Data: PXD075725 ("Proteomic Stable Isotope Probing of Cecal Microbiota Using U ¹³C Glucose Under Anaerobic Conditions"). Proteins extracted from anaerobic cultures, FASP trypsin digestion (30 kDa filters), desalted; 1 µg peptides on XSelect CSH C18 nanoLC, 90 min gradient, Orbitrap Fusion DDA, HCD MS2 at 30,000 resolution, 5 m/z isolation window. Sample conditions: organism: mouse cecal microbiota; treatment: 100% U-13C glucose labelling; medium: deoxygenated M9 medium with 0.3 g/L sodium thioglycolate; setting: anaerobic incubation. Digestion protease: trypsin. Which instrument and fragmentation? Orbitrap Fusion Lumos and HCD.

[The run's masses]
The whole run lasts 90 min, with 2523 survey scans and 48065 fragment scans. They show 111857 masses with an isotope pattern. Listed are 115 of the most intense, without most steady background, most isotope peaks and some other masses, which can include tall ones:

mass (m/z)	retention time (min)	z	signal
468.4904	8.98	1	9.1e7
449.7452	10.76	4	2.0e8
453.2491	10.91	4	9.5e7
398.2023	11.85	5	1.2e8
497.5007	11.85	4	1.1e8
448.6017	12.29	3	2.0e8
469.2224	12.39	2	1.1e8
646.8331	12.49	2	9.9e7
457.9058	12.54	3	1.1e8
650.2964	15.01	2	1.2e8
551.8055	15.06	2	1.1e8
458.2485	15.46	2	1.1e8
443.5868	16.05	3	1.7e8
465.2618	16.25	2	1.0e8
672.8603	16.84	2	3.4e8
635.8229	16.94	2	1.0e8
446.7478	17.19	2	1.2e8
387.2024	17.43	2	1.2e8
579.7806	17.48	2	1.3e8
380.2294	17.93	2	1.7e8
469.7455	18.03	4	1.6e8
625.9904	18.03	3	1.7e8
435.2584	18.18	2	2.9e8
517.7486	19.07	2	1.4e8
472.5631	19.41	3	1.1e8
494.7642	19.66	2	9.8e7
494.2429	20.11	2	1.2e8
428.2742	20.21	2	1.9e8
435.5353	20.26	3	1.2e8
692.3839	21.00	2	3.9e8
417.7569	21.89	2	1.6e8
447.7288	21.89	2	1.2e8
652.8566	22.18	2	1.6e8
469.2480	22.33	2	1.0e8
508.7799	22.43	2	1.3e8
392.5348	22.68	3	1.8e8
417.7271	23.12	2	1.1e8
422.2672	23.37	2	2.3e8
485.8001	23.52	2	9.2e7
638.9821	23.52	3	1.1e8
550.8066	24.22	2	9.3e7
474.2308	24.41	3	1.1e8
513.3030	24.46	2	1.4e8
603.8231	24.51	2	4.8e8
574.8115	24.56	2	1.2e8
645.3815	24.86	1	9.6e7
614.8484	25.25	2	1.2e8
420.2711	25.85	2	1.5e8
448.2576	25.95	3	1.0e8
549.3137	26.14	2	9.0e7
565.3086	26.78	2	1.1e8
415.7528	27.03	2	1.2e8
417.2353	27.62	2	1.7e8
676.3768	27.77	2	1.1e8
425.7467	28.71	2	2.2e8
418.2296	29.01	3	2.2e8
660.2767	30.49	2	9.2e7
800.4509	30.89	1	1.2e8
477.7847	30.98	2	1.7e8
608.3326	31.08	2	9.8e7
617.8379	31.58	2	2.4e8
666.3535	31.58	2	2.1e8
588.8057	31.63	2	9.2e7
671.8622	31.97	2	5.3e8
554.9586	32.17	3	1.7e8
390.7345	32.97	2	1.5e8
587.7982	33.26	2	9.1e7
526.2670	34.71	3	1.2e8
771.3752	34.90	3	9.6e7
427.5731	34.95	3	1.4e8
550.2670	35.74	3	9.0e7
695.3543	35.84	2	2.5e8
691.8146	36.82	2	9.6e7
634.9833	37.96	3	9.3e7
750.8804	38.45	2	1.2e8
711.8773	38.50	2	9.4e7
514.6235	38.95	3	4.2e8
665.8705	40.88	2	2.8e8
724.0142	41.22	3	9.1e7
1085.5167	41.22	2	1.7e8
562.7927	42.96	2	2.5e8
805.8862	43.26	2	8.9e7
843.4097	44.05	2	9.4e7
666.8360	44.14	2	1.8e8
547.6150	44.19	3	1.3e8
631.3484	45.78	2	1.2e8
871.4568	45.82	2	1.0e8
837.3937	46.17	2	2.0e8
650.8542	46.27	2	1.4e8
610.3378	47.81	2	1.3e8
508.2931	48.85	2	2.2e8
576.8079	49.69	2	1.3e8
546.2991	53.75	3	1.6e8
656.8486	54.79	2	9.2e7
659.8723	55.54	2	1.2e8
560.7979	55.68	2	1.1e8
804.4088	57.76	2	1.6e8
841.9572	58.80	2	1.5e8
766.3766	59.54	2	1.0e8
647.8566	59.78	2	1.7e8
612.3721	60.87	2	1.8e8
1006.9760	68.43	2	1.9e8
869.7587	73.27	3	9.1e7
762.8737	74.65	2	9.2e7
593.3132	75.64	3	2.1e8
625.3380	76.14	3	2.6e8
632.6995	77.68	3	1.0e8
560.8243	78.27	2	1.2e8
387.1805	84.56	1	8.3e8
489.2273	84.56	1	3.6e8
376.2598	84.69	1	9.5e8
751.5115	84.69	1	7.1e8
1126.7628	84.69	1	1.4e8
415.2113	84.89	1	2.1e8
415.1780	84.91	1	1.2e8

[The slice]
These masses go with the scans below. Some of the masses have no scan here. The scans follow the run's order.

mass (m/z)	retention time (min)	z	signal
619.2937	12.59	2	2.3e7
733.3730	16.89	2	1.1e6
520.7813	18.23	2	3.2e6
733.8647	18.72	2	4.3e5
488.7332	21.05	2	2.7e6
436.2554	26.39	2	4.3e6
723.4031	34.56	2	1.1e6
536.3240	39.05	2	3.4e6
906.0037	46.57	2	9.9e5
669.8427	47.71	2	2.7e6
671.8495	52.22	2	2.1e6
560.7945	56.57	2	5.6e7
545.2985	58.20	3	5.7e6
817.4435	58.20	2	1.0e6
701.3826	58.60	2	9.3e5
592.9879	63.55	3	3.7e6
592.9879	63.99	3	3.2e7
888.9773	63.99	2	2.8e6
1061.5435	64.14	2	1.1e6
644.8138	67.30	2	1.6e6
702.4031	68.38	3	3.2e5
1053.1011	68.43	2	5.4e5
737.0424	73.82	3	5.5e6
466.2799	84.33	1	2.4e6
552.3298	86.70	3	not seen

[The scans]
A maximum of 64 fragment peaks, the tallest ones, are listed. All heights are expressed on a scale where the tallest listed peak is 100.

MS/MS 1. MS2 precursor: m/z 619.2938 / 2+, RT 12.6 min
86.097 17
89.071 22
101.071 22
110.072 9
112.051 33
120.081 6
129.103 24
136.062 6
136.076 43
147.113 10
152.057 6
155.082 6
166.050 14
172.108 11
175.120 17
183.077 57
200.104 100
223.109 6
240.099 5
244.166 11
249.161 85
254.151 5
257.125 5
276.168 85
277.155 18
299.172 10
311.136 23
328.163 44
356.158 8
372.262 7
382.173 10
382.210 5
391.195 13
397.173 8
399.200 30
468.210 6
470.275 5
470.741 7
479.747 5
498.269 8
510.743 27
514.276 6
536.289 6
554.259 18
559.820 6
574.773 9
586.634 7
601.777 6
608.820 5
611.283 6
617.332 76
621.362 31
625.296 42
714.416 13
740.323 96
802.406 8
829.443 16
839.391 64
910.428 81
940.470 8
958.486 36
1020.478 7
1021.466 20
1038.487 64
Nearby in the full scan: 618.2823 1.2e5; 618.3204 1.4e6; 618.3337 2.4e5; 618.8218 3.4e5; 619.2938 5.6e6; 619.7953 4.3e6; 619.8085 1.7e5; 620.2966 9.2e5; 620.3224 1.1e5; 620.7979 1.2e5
Peak identities:
175.12: y1
276.17: y2
391.20: y3
554.26: y4
625.30: y5
740.32: y6
839.39: y7
910.43: y8
1038.49: y9
200.10: b2
328.16: b3
399.20: b4
498.27: b5
1020.48: y9-H2O
1021.47: y9-NH3
510.74: y9-H2O++
574.77: y10-H2O++
183.08: b2-NH3
311.14: b3-NH3
382.17: b4-NH3
172.11: a2
470.28: a5
257.13: QQ internal
299.17: QAV internal
101.07: imm. Q
136.08: imm. Y
Suggested sequence: AQQAVDAYDTR [0.99]
Likely also present: YIEDGGIDKPK (2+), giving y1 147.11, y2 244.17, b2 277.16, y3 372.26, y7 714.42, y8 829.44, y9 958.49

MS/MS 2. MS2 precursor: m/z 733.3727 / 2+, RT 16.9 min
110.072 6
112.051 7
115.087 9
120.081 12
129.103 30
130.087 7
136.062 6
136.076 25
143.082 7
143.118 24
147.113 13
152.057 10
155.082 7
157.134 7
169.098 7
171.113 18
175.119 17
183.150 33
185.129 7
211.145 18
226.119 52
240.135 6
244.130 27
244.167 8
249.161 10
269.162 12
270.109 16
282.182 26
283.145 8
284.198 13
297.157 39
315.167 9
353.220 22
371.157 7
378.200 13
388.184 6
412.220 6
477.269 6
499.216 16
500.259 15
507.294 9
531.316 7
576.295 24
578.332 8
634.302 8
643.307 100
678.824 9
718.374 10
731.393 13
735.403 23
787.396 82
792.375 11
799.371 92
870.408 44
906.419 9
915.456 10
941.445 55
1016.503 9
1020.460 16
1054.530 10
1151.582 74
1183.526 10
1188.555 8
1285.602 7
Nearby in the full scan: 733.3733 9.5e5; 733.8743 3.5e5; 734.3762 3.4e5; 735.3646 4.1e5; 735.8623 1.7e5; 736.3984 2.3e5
Peak identities:
175.12: y1
500.26: y5
799.37: y8
870.41: y9
941.45: y10
1054.53: y11
1151.58: y12
576.30: y12++
143.08: b2
244.13: b3
315.17: b4
412.22: b5
226.12: b3-H2O
297.16: b4-H2O
507.29: b6-H2O
578.33: b7-H2O
115.09: a2
155.08: GP internal
157.13: IA-CO internal
169.10: AP internal
183.15: PI-CO internal
185.13: IA internal
211.15: PI internal
240.14: AAP internal
282.18: API internal
353.22: APIA internal
371.16: APSD internal
Suggested sequence: AATAPIAAPSDNGGPR [0.99]

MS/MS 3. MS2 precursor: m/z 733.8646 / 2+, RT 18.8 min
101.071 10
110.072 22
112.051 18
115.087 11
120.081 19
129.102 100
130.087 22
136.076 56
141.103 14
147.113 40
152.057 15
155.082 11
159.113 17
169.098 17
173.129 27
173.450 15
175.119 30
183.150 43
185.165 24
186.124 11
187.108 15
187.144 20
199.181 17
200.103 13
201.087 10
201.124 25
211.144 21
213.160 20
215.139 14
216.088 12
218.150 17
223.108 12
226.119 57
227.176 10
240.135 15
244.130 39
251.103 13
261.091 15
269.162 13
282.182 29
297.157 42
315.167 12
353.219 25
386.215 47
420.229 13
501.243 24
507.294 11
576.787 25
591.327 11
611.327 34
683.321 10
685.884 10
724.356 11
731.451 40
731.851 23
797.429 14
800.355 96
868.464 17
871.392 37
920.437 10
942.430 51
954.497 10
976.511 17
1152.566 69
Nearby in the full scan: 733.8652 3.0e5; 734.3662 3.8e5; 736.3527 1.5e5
Compared with scan 2, this peptide measures about 0.98 Da heavier. Recurring here: scan 2's b3, b4 and y1. Shifted by that mass: scan 2's y5 to 501.24, y8 to 800.36, y9 to 871.39, y10 to 942.43, y12 to 1152.57.
Peak identities:
175.12: y1
386.22: y4
501.24: y5
800.36: y8
871.39: y9
942.43: y10
1152.57: y12
576.79: y12++
244.13: b3
315.17: b4
226.12: b3-H2O
297.16: b4-H2O
507.29: b6-H2O
115.09: a2
240.14: AAP internal
282.18: API internal
353.22: APIA internal
Suggested sequence: AATAPIAAPSDN(+0.98)GGPR [0.99]

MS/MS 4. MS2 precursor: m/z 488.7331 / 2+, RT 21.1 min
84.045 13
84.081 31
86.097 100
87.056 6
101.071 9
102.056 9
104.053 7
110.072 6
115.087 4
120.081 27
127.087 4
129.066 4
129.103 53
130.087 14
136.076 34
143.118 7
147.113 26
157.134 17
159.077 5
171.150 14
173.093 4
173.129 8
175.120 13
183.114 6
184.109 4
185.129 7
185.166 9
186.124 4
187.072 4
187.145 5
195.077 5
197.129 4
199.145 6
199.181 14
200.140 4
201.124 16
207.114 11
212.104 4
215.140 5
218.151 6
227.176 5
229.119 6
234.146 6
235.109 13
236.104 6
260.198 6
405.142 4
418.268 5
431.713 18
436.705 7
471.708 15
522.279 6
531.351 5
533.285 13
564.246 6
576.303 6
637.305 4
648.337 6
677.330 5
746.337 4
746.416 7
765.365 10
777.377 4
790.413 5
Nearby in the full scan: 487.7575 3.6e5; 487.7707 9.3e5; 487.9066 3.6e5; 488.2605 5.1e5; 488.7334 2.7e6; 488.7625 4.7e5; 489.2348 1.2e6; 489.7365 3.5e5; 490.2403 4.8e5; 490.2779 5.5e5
Peak identities:
147.11: y1
234.15: y2
418.27: y4
129.10: y1-H2O
130.09: y1-NH3
201.12: y4-NH3++
101.07: a1
84.05: imm. E-H2O
84.08: imm. K-NH3
86.10: imm. L/I
102.06: imm. E
Suggested sequence: QADEDALSK [0.90]

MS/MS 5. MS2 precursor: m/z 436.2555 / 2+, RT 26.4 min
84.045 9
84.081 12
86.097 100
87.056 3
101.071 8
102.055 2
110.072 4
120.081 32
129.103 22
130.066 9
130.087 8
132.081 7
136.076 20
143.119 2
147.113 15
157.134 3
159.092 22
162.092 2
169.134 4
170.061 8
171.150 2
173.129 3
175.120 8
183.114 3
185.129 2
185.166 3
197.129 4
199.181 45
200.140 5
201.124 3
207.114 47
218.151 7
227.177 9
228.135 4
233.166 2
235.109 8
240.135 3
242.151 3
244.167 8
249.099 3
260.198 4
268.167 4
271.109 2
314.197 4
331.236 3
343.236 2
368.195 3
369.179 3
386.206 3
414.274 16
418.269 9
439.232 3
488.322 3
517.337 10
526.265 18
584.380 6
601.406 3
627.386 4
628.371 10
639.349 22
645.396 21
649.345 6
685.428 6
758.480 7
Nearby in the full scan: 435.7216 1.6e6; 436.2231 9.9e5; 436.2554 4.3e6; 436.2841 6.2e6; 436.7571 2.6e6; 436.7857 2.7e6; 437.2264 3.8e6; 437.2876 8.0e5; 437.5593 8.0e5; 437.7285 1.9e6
Peak identities:
147.11: y1
218.15: y2
414.27: y4
584.38: y6
685.43: y7
129.10: y1-H2O
130.09: y1-NH3
200.14: y2-H2O
201.12: y2-NH3
268.17: GIP internal
84.08: imm. K-NH3
86.10: imm. L/I
159.09: imm. W
Suggested sequence: WTGIPVAK [0.99]

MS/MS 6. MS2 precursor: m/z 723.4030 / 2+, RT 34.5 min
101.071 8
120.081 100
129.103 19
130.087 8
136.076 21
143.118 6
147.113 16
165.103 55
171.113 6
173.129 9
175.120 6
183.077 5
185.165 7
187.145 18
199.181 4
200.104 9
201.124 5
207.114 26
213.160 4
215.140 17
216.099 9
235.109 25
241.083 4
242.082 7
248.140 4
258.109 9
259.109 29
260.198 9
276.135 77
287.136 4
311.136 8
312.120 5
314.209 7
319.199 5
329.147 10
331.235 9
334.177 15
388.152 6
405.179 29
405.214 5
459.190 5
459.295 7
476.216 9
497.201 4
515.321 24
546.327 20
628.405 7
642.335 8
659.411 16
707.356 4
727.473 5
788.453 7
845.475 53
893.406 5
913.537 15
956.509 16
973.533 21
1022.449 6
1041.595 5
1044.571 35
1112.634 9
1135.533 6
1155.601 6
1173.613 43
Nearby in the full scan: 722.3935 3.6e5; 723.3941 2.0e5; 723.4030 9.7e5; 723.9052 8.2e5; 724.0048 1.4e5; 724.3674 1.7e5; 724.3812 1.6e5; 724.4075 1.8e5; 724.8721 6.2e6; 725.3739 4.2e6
Peak identities:
147.11: y1
319.20: y3
515.32: y5
628.41: y6
727.47: y7
913.54: y9
1041.60: y10
1112.63: y11
235.11: b2
334.18: b3
405.21: b4
129.10: y1-H2O
130.09: y1-NH3
207.11: a2
101.07: imm. Q
136.08: imm. Y
Suggested sequence: AYVAQGEVLPVATK [0.99]

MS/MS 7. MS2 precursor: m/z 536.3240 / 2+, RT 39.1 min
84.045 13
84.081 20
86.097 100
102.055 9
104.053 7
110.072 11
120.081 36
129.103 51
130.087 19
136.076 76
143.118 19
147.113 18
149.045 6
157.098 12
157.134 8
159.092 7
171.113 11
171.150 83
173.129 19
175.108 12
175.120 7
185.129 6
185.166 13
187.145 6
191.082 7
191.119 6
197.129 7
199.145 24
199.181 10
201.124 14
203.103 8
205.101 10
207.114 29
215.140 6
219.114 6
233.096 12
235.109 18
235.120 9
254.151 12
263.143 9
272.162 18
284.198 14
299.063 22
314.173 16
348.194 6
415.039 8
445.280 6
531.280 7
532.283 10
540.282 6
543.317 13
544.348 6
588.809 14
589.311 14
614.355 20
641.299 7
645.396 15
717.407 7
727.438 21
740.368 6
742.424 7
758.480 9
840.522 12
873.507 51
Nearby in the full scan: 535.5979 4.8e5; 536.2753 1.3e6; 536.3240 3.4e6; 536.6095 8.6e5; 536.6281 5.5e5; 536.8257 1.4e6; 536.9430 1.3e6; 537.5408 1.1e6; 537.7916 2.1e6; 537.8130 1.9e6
Peak identities:
147.11: y1
445.28: y4
544.35: y5
645.40: y6
758.48: y7
873.51: y8
199.15: b2
314.17: b3
129.10: y1-H2O
130.09: y1-NH3
201.12: y2-NH3
171.15: a2
84.08: imm. K-NH3
86.10: imm. L/I
Suggested sequence: VVDLTVNLAK [0.99]

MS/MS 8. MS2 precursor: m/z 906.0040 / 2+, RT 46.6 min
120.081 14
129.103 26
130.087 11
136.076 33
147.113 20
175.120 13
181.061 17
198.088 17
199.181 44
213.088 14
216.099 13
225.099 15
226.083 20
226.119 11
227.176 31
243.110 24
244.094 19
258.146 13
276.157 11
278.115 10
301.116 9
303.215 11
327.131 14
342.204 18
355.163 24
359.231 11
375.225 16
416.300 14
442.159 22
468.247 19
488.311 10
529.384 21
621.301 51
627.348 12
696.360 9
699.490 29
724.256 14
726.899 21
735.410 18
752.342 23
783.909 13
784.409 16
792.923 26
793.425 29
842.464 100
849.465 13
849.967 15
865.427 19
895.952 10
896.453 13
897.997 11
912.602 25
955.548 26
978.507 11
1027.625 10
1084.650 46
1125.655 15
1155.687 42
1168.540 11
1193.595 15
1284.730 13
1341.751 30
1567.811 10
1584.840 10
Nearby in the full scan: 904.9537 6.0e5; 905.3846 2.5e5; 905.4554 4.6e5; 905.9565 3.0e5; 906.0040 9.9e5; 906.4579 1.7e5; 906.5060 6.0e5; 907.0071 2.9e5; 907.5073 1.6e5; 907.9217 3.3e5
Peak identities:
147.11: y1
1027.63: y9
1155.69: y10
301.12: b3
784.41: b7
129.10: y1-H2O
130.09: y1-NH3
258.15: y2-NH3
Suggested sequence: QGDNLKQIINILADQK [0.35]; KILDQGEAGDNVGLLLR [0.15]
Different peptides fit this precursor.

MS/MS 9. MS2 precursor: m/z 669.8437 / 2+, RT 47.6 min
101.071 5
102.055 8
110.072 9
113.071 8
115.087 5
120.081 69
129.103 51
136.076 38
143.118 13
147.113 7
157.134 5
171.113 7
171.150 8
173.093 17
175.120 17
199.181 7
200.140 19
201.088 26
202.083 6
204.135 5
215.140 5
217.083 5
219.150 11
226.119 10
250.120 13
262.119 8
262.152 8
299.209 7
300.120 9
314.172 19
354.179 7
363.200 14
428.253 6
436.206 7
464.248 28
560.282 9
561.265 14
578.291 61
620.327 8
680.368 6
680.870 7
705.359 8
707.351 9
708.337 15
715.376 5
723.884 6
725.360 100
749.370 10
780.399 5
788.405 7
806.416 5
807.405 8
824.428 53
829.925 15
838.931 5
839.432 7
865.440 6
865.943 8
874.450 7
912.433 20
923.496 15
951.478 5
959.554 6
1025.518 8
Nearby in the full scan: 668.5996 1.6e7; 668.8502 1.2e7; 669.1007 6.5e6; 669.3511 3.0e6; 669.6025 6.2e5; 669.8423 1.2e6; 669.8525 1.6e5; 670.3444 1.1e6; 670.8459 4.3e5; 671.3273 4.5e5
Peak identities:
147.11: y1
436.21: y4
620.33: y6
749.37: y7
912.43: y8
1025.52: y9
201.09: b2
314.17: b3
129.10: y1-H2O
173.09: a2
102.06: imm. E
136.08: imm. Y
Suggested sequence: AELLYEAIDSSK [0.99]
Likely also present: AKVENYKELGLNSETAVVFNTTSR (4+), giving y1 175.12, b2 200.14, y2 262.15, b3 299.21, y3 363.20, b4 428.25, y4 464.25, y5 578.29, b6 705.36, y6 725.36, y7 824.43, y8 923.50

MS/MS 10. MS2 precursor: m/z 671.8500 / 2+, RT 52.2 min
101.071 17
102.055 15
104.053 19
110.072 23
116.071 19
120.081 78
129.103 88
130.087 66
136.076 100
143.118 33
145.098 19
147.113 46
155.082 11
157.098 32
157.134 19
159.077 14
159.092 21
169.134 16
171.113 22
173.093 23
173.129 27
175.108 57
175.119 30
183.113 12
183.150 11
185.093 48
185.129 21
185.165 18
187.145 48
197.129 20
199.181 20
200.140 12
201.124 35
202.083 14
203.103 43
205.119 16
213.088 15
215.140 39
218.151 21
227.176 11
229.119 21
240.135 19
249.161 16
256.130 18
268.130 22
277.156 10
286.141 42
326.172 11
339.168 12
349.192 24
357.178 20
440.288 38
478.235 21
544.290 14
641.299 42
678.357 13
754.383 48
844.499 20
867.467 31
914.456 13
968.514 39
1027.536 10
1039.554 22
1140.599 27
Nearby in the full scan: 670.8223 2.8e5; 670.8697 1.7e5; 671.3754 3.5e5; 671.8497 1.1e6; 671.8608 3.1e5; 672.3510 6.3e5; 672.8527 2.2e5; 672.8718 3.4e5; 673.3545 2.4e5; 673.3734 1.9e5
Peak identities:
147.11: y1
218.15: y2
349.19: y3
478.24: y4
641.30: y5
754.38: y6
867.47: y7
968.51: y8
1039.55: y9
1140.60: y10
203.10: b2
129.10: y1-H2O
130.09: y1-NH3
200.14: y2-H2O
201.12: y2-NH3
185.09: b2-H2O
286.14: b3-H2O
357.18: b4-H2O
175.11: a2
145.10: TA-CO internal
155.08: TA-H2O internal
173.09: TA internal
187.15: TL-CO internal
197.13: TL-H2O internal
199.18: LL-CO internal
215.14: TL internal
227.18: LL internal
249.16: LY-CO internal
277.16: LY internal
102.06: imm. E
104.05: imm. M
136.08: imm. Y
Suggested sequence: TTTATLLYEMAK [0.99]

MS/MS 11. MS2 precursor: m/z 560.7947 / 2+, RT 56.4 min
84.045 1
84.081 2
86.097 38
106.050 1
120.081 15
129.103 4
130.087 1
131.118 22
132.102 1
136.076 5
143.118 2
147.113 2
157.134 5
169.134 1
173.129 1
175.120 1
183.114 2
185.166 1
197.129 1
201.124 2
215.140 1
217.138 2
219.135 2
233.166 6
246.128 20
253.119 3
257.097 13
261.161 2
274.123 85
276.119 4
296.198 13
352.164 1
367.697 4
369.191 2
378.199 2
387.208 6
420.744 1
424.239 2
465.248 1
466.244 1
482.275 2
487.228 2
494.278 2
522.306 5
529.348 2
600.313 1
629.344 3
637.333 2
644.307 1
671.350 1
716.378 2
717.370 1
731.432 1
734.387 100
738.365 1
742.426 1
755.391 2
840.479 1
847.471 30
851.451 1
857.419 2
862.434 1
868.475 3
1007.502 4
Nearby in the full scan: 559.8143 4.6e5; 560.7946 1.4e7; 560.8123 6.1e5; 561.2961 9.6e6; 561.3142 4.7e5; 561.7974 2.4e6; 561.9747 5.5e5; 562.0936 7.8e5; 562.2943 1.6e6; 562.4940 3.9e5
Peak identities: none made
Suggested sequence: unknown

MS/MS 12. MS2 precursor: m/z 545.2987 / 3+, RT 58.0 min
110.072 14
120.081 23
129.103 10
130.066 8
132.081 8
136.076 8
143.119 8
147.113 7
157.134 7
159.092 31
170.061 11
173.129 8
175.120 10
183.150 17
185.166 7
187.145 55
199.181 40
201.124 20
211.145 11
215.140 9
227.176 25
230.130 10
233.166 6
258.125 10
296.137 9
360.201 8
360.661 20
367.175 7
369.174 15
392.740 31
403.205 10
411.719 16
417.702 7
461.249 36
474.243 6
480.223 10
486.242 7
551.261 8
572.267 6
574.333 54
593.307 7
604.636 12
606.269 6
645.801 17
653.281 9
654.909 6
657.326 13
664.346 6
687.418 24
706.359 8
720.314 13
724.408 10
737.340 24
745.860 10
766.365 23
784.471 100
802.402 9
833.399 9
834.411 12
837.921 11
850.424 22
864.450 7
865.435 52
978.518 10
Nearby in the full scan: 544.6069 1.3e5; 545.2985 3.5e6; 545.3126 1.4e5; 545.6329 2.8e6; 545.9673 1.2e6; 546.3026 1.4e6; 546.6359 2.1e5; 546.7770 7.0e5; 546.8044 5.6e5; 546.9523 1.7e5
Peak identities:
175.12: y1
360.20: y3
461.25: y4
574.33: y5
687.42: y6
784.47: y7
392.74: y7++
724.41: y13++
258.13: b2
486.24: b4
737.34: b6
369.17: b6++
850.42: b7
474.24: b8++
720.31: b6-NH3
360.66: b6-NH3++
833.40: b7-NH3
230.13: a2
183.15: IP-CO internal
187.15: LT-CO internal
199.18: LL-CO internal
211.15: IP internal
215.14: LT internal
227.18: LL internal
480.22: IDHN internal
110.07: imm. H
159.09: imm. W
Suggested sequence: WAIDHNIPLLTNAR [0.99]

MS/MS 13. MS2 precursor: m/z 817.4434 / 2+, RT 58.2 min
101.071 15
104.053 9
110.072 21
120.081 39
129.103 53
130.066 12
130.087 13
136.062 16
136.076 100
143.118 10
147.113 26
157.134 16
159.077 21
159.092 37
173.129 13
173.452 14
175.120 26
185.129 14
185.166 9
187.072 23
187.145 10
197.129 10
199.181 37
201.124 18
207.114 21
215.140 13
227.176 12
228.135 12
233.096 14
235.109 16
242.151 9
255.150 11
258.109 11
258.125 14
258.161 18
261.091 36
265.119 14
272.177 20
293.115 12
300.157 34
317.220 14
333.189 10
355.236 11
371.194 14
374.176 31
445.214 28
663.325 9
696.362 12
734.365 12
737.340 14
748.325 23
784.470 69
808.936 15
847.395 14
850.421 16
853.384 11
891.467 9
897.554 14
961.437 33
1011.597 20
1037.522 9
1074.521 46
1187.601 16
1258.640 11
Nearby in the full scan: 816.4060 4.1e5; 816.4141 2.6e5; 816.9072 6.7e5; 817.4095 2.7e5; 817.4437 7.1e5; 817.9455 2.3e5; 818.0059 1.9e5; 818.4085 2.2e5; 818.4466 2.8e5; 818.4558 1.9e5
The same neutral mass as scan 12, in a different charge state and at about the same time. Shared peaks include that scan's b2, b6, b7, y1 and y7.
Peak identities:
175.12: y1
784.47: y7
897.55: y8
1011.60: y9
258.13: b2
737.34: b6
850.42: b7
808.94: precursor-NH3++
110.07: imm. H
159.09: imm. W
Suggested sequence: WAIDHNIPLLTNAR [0.90]

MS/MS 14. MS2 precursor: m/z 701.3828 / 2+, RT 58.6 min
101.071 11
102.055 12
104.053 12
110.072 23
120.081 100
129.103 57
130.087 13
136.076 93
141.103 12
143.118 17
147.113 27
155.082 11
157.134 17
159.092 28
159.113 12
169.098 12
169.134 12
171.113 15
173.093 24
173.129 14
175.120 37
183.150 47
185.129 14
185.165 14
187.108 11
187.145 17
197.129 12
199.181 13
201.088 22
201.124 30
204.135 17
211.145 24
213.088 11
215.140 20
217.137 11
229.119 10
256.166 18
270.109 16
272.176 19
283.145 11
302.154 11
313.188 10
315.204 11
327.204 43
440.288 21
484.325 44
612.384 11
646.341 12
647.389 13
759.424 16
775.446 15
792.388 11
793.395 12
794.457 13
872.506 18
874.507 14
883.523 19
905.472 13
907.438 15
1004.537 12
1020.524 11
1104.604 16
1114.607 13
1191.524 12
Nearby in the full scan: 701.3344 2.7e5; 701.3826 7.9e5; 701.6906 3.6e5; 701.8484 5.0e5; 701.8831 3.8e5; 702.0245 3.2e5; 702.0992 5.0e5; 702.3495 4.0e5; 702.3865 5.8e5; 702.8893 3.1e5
Peak identities:
147.11: y1
204.14: y2
646.34: y6
759.42: y7
872.51: y8
1114.61: y12
187.11: b2
129.10: y1-H2O
130.09: y1-NH3
169.10: b2-H2O
159.11: a2
102.06: imm. E
Suggested sequence: VSTGGGALLEAIEGK [0.90]

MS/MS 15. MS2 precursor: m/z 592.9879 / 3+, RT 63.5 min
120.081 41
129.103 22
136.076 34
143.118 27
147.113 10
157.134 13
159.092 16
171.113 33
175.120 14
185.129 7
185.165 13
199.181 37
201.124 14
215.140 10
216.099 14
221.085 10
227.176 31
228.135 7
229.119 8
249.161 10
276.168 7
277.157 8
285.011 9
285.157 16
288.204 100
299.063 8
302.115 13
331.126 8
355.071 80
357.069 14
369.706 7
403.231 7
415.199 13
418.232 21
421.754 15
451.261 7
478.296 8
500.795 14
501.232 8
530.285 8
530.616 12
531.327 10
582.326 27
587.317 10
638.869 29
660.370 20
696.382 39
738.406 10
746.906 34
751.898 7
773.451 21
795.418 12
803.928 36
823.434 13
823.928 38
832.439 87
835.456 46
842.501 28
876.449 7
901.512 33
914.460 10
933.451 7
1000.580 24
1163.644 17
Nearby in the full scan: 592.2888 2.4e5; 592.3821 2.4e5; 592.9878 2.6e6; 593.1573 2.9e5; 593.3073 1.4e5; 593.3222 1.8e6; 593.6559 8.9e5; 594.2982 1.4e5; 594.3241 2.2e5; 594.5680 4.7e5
Peak identities:
175.12: y1
288.20: y2
403.23: y3
531.33: y4
660.37: y5
773.45: y6
696.38: y11++
746.91: y12++
803.93: y13++
832.44: y14++
171.11: b2
285.16: b3
795.42: y13-NH3++
823.43: y14-H2O++
823.93: y14-NH3++
143.12: a2
587.32: precursor-NH3+++
201.12: VE-CO internal
216.10: NT internal
228.14: NL internal
229.12: VE internal
249.16: LY-CO internal
277.16: LY internal
136.08: imm. Y
Suggested sequence: LGNTNLYVEIEKDLR [0.99]

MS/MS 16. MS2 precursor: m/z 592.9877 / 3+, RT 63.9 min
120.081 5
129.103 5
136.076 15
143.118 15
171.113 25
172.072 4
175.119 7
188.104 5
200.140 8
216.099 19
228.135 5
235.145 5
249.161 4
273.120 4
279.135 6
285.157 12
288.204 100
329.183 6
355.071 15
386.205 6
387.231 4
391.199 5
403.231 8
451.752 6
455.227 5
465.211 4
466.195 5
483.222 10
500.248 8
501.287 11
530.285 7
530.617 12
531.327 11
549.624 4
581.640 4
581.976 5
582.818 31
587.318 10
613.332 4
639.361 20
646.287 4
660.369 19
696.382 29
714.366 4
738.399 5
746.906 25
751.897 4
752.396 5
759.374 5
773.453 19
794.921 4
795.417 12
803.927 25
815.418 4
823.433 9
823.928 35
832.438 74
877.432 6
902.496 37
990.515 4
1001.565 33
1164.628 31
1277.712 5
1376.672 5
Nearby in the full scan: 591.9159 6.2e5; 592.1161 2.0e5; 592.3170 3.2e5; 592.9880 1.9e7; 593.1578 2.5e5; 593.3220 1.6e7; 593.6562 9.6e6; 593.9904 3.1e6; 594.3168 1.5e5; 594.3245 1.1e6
Same precursor as scan 15 and at about the same time. Recurring here: scan 15's y3, y4, y5, y6, y11++, y12++, y13++ and y14++.
Peak identities:
175.12: y1
288.20: y2
403.23: y3
531.33: y4
660.37: y5
773.45: y6
387.23: y6++
902.50: y7
451.75: y7++
1001.57: y8
501.29: y8++
1164.63: y9
582.82: y9++
1277.71: y10
639.36: y10++
696.38: y11++
746.91: y12++
803.93: y13++
832.44: y14++
171.11: b2
285.16: b3
386.21: b4
500.25: b5
613.33: b6
738.40: y12-NH3++
794.92: y13-H2O++
795.42: y13-NH3++
823.43: y14-H2O++
823.93: y14-NH3++
483.22: b5-NH3
759.37: b7-NH3
143.12: a2
587.32: precursor-NH3+++
172.07: GN internal
188.10: NT-CO internal
200.14: NL-CO internal
216.10: NT internal
228.14: NL internal
273.12: GNT internal
329.18: TNL internal
391.20: NLY internal
136.08: imm. Y
Suggested sequence: LGNTNLYVEIEKDLR [0.99]

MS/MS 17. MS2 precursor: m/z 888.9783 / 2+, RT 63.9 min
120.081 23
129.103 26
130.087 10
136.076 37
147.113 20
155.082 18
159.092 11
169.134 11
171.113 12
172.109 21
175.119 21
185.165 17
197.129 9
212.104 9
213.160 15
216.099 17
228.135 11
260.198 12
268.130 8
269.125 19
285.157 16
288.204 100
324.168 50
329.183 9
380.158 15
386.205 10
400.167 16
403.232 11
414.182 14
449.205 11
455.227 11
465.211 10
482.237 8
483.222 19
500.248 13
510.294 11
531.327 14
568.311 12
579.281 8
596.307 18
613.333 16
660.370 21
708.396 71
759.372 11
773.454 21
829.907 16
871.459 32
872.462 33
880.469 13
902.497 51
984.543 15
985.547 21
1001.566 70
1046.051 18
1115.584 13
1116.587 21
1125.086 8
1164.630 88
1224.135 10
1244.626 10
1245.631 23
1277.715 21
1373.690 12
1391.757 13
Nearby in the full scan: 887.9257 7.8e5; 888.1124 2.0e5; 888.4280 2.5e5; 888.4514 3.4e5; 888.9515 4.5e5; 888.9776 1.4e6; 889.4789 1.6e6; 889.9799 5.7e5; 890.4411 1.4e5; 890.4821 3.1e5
The same neutral mass as scan 15, in a different charge state and at about the same time. Recurring here: that scan's b2, b3, y1, y2, y3, y4, y5 and y6.
Peak identities:
175.12: y1
288.20: y2
403.23: y3
531.33: y4
660.37: y5
773.45: y6
902.50: y7
1001.57: y8
1164.63: y9
1277.72: y10
1391.76: y11
171.11: b2
285.16: b3
386.21: b4
500.25: b5
613.33: b6
984.54: y8-NH3
268.13: b3-NH3
482.24: b5-H2O
483.22: b5-NH3
596.31: b6-NH3
759.37: b7-NH3
880.47: precursor-NH3++
216.10: NT internal
228.14: NL internal
329.18: TNL internal
136.08: imm. Y
Suggested sequence: LGNTNLYVEIEKDLR [0.99]

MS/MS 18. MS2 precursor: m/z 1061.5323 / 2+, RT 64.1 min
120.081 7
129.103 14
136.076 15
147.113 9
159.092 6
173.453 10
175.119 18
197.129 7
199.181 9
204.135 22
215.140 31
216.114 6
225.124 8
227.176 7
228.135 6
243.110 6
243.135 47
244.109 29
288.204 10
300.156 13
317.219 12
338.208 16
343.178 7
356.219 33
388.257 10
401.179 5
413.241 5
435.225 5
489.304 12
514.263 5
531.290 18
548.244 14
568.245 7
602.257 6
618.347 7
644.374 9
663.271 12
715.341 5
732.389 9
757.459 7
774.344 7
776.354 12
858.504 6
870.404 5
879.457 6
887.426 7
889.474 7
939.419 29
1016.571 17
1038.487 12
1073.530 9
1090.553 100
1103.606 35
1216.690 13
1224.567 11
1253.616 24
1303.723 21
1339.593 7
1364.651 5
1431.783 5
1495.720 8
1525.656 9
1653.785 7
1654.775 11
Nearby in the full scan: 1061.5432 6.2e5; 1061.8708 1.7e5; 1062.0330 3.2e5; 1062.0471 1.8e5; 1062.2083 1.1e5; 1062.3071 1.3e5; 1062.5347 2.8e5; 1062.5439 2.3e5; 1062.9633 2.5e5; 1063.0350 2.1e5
Peak identities:
147.11: y1
204.14: y2
317.22: y3
388.26: y4
489.30: y5
618.35: y6
732.39: y7
879.46: y8
1090.55: y10
1253.62: y11
1495.72: y13
1653.79: y15
243.14: b2
356.22: b3
129.10: y1-H2O
1073.53: y10-NH3
1364.65: y12-NH3
225.12: b2-H2O
338.21: b3-H2O
215.14: a2
199.18: IL-CO internal
227.18: IL internal
243.11: NQ internal
401.18: GTNQ internal
602.26: PNFNE internal
120.08: imm. F
136.08: imm. Y
1654.78: y15 13C
Suggested sequence: EILLGTNQYPNFNETALGK [0.90]

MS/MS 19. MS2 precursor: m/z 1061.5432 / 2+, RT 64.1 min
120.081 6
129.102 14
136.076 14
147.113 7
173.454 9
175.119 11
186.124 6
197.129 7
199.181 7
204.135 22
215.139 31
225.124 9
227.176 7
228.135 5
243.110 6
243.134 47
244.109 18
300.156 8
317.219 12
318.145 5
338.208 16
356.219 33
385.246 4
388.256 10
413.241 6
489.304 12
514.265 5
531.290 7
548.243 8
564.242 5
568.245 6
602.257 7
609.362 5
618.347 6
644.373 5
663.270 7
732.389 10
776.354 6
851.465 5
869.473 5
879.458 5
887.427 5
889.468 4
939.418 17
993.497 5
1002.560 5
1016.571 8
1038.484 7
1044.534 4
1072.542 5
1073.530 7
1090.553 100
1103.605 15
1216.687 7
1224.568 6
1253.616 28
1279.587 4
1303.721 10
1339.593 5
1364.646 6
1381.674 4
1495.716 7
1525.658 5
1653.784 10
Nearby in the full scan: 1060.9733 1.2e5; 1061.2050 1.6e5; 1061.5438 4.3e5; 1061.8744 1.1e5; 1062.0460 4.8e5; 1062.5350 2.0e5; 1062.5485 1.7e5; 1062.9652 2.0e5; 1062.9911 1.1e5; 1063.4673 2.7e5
The same precursor as scan 18 and at about the same time. Recurring here: that scan's y5, y6, y7, y8, y10, y11, y13 and y15.
Peak identities:
147.11: y1
204.14: y2
317.22: y3
388.26: y4
489.30: y5
618.35: y6
732.39: y7
879.46: y8
993.50: y9
1090.55: y10
1253.62: y11
1381.67: y12
1495.72: y13
1653.78: y15
243.13: b2
356.22: b3
869.47: b8
129.10: y1-H2O
186.12: y2-H2O
1072.54: y10-H2O
1073.53: y10-NH3
1364.65: y12-NH3
225.12: b2-H2O
338.21: b3-H2O
609.36: b6-H2O
851.47: b8-H2O
215.14: a2
199.18: IL-CO internal
227.18: IL internal
243.11: NQ internal
385.25: LLGT internal
602.26: PNFNE internal
120.08: imm. F
136.08: imm. Y
Suggested sequence: EILLGTNQYPNFNETALGK [0.99]

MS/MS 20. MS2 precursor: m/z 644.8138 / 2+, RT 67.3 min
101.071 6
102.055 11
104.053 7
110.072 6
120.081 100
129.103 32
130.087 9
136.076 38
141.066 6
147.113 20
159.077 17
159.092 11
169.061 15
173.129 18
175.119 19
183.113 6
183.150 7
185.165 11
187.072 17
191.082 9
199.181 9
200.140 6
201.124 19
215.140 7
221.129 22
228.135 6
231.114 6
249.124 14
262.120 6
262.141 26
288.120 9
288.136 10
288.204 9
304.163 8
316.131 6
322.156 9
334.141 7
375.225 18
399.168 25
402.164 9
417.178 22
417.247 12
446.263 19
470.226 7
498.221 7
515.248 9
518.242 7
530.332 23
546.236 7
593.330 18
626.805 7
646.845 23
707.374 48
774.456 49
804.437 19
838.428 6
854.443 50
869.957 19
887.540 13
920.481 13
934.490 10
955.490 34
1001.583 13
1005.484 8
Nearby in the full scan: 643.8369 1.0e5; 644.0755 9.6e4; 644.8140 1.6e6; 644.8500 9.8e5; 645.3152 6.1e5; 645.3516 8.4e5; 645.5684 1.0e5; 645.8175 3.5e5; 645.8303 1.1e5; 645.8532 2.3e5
Peak identities:
147.11: y1
262.14: y2
375.23: y3
446.26: y4
593.33: y5
707.37: y6
854.44: y7
955.49: y8
187.07: b2
334.14: b3
129.10: y1-H2O
130.09: y1-NH3
169.06: b2-H2O
316.13: b3-H2O
417.18: b4-H2O
102.06: a1
159.08: a2
221.13: FT-CO internal
231.11: FT-H2O internal
249.12: FT internal
262.12: FN internal
120.08: imm. F
Suggested sequence: EGFTFNFALDK [0.99]

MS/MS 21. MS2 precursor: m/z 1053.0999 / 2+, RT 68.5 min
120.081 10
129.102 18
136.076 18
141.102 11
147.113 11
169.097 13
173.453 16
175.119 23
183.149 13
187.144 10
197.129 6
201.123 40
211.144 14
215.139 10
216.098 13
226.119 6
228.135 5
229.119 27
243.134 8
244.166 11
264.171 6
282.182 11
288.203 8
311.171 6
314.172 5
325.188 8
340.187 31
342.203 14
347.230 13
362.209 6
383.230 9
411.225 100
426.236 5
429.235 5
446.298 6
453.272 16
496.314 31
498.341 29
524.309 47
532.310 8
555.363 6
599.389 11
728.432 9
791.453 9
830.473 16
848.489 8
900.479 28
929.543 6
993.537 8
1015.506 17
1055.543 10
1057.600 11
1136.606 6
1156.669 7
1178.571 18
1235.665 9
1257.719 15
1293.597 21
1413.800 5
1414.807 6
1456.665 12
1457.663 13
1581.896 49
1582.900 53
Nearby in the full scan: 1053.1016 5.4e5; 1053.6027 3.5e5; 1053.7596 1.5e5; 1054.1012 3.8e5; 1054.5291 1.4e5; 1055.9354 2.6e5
Peak identities:
147.11: y1
347.23: y3
446.30: y4
830.47: y8
929.54: y9
1057.60: y10
1156.67: y11
1257.72: y12
1413.80: y14
1581.90: y16
791.45: y16++
169.10: b2
282.18: b3
411.23: b4
524.31: b5
848.49: b9
129.10: y1-H2O
264.17: b3-H2O
141.10: a2
383.23: a4
496.31: a5
226.12: PAG internal
228.14: AGV internal
325.19: PAGV internal
340.19: PIE internal
426.24: PAGVT internal
453.27: PIEI internal
1414.81: y14 13C
1582.90: y16 13C
Suggested sequence: APIEIPAGVTVQVNGNVVTVK [0.99]

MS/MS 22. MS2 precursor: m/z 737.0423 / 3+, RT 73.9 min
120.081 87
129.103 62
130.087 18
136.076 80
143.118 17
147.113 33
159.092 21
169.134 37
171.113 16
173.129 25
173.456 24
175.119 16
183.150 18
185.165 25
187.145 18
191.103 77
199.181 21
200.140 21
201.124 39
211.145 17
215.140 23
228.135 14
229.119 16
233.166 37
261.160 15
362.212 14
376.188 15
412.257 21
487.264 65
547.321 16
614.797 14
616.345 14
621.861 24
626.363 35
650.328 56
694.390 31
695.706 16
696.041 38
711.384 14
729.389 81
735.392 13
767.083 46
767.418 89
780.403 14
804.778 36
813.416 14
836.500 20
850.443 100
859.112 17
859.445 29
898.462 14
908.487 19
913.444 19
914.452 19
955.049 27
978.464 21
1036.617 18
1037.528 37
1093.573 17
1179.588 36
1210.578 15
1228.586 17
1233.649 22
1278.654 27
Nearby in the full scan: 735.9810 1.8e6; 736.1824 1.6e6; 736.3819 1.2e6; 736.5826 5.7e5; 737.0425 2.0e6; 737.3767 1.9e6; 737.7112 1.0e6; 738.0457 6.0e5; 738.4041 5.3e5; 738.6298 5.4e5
Peak identities:
175.12: y1
487.26: y5
650.33: y6
850.44: y8
729.39: b7
780.40: b15++
711.38: b7-H2O
913.44: b9-H2O
1228.59: b12-H2O
614.80: b12-H2O++
120.08: imm. F
136.08: imm. Y
914.45: b9-H2O 13C
Suggested sequence: EPGKFGLSDLDSIISYGASPR [0.90]

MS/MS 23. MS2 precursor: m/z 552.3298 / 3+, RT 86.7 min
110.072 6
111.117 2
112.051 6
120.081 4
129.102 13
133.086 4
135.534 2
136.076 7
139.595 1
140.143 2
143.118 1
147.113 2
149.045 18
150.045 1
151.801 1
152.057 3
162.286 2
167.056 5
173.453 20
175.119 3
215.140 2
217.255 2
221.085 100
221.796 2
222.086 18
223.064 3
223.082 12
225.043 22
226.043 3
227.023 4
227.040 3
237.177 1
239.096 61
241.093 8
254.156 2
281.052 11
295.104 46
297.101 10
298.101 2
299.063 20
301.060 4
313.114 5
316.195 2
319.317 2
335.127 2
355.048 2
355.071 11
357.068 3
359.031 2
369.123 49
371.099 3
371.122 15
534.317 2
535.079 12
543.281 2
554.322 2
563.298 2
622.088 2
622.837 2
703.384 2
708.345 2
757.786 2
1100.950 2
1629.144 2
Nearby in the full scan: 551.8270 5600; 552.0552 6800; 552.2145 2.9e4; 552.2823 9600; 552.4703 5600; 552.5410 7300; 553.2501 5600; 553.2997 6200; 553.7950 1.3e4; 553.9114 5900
Peak identities: none made
Suggested sequence: unknown

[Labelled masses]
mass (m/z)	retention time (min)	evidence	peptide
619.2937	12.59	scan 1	AQQAVDAYDTR
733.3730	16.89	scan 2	AATAPIAAPSDNGGPR
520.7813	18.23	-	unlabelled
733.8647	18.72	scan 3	AATAPIAAPSDN(+0.98)GGPR
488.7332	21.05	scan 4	QADEDALSK
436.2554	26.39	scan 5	WTGIPVAK
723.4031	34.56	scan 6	AYVAQGEVLPVATK
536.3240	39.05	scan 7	VVDLTVNLAK
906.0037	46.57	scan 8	QGDNLKQIINILADQK (only a guess)
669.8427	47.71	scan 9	AELLYEAIDSSK
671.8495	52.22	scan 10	TTTATLLYEMAK
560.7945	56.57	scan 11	unlabelled
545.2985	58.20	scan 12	WAIDHNIPLLTNAR
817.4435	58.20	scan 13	WAIDHNIPLLTNAR
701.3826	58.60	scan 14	VSTGGGALLEAIEGK
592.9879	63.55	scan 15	LGNTNLYVEIEKDLR
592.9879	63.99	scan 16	LGNTNLYVEIEKDLR
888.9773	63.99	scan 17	LGNTNLYVEIEKDLR
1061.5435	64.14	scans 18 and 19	EILLGTNQYPNFNETALGK
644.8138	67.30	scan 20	EGFTFNFALDK
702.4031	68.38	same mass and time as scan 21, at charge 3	APIEIPAGVTVQVNGNVVTVK
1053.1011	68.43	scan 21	APIEIPAGVTVQVNGNVVTVK
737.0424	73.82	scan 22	EPGKFGLSDLDSIISYGASPR
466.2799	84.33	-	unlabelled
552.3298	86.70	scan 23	unlabelled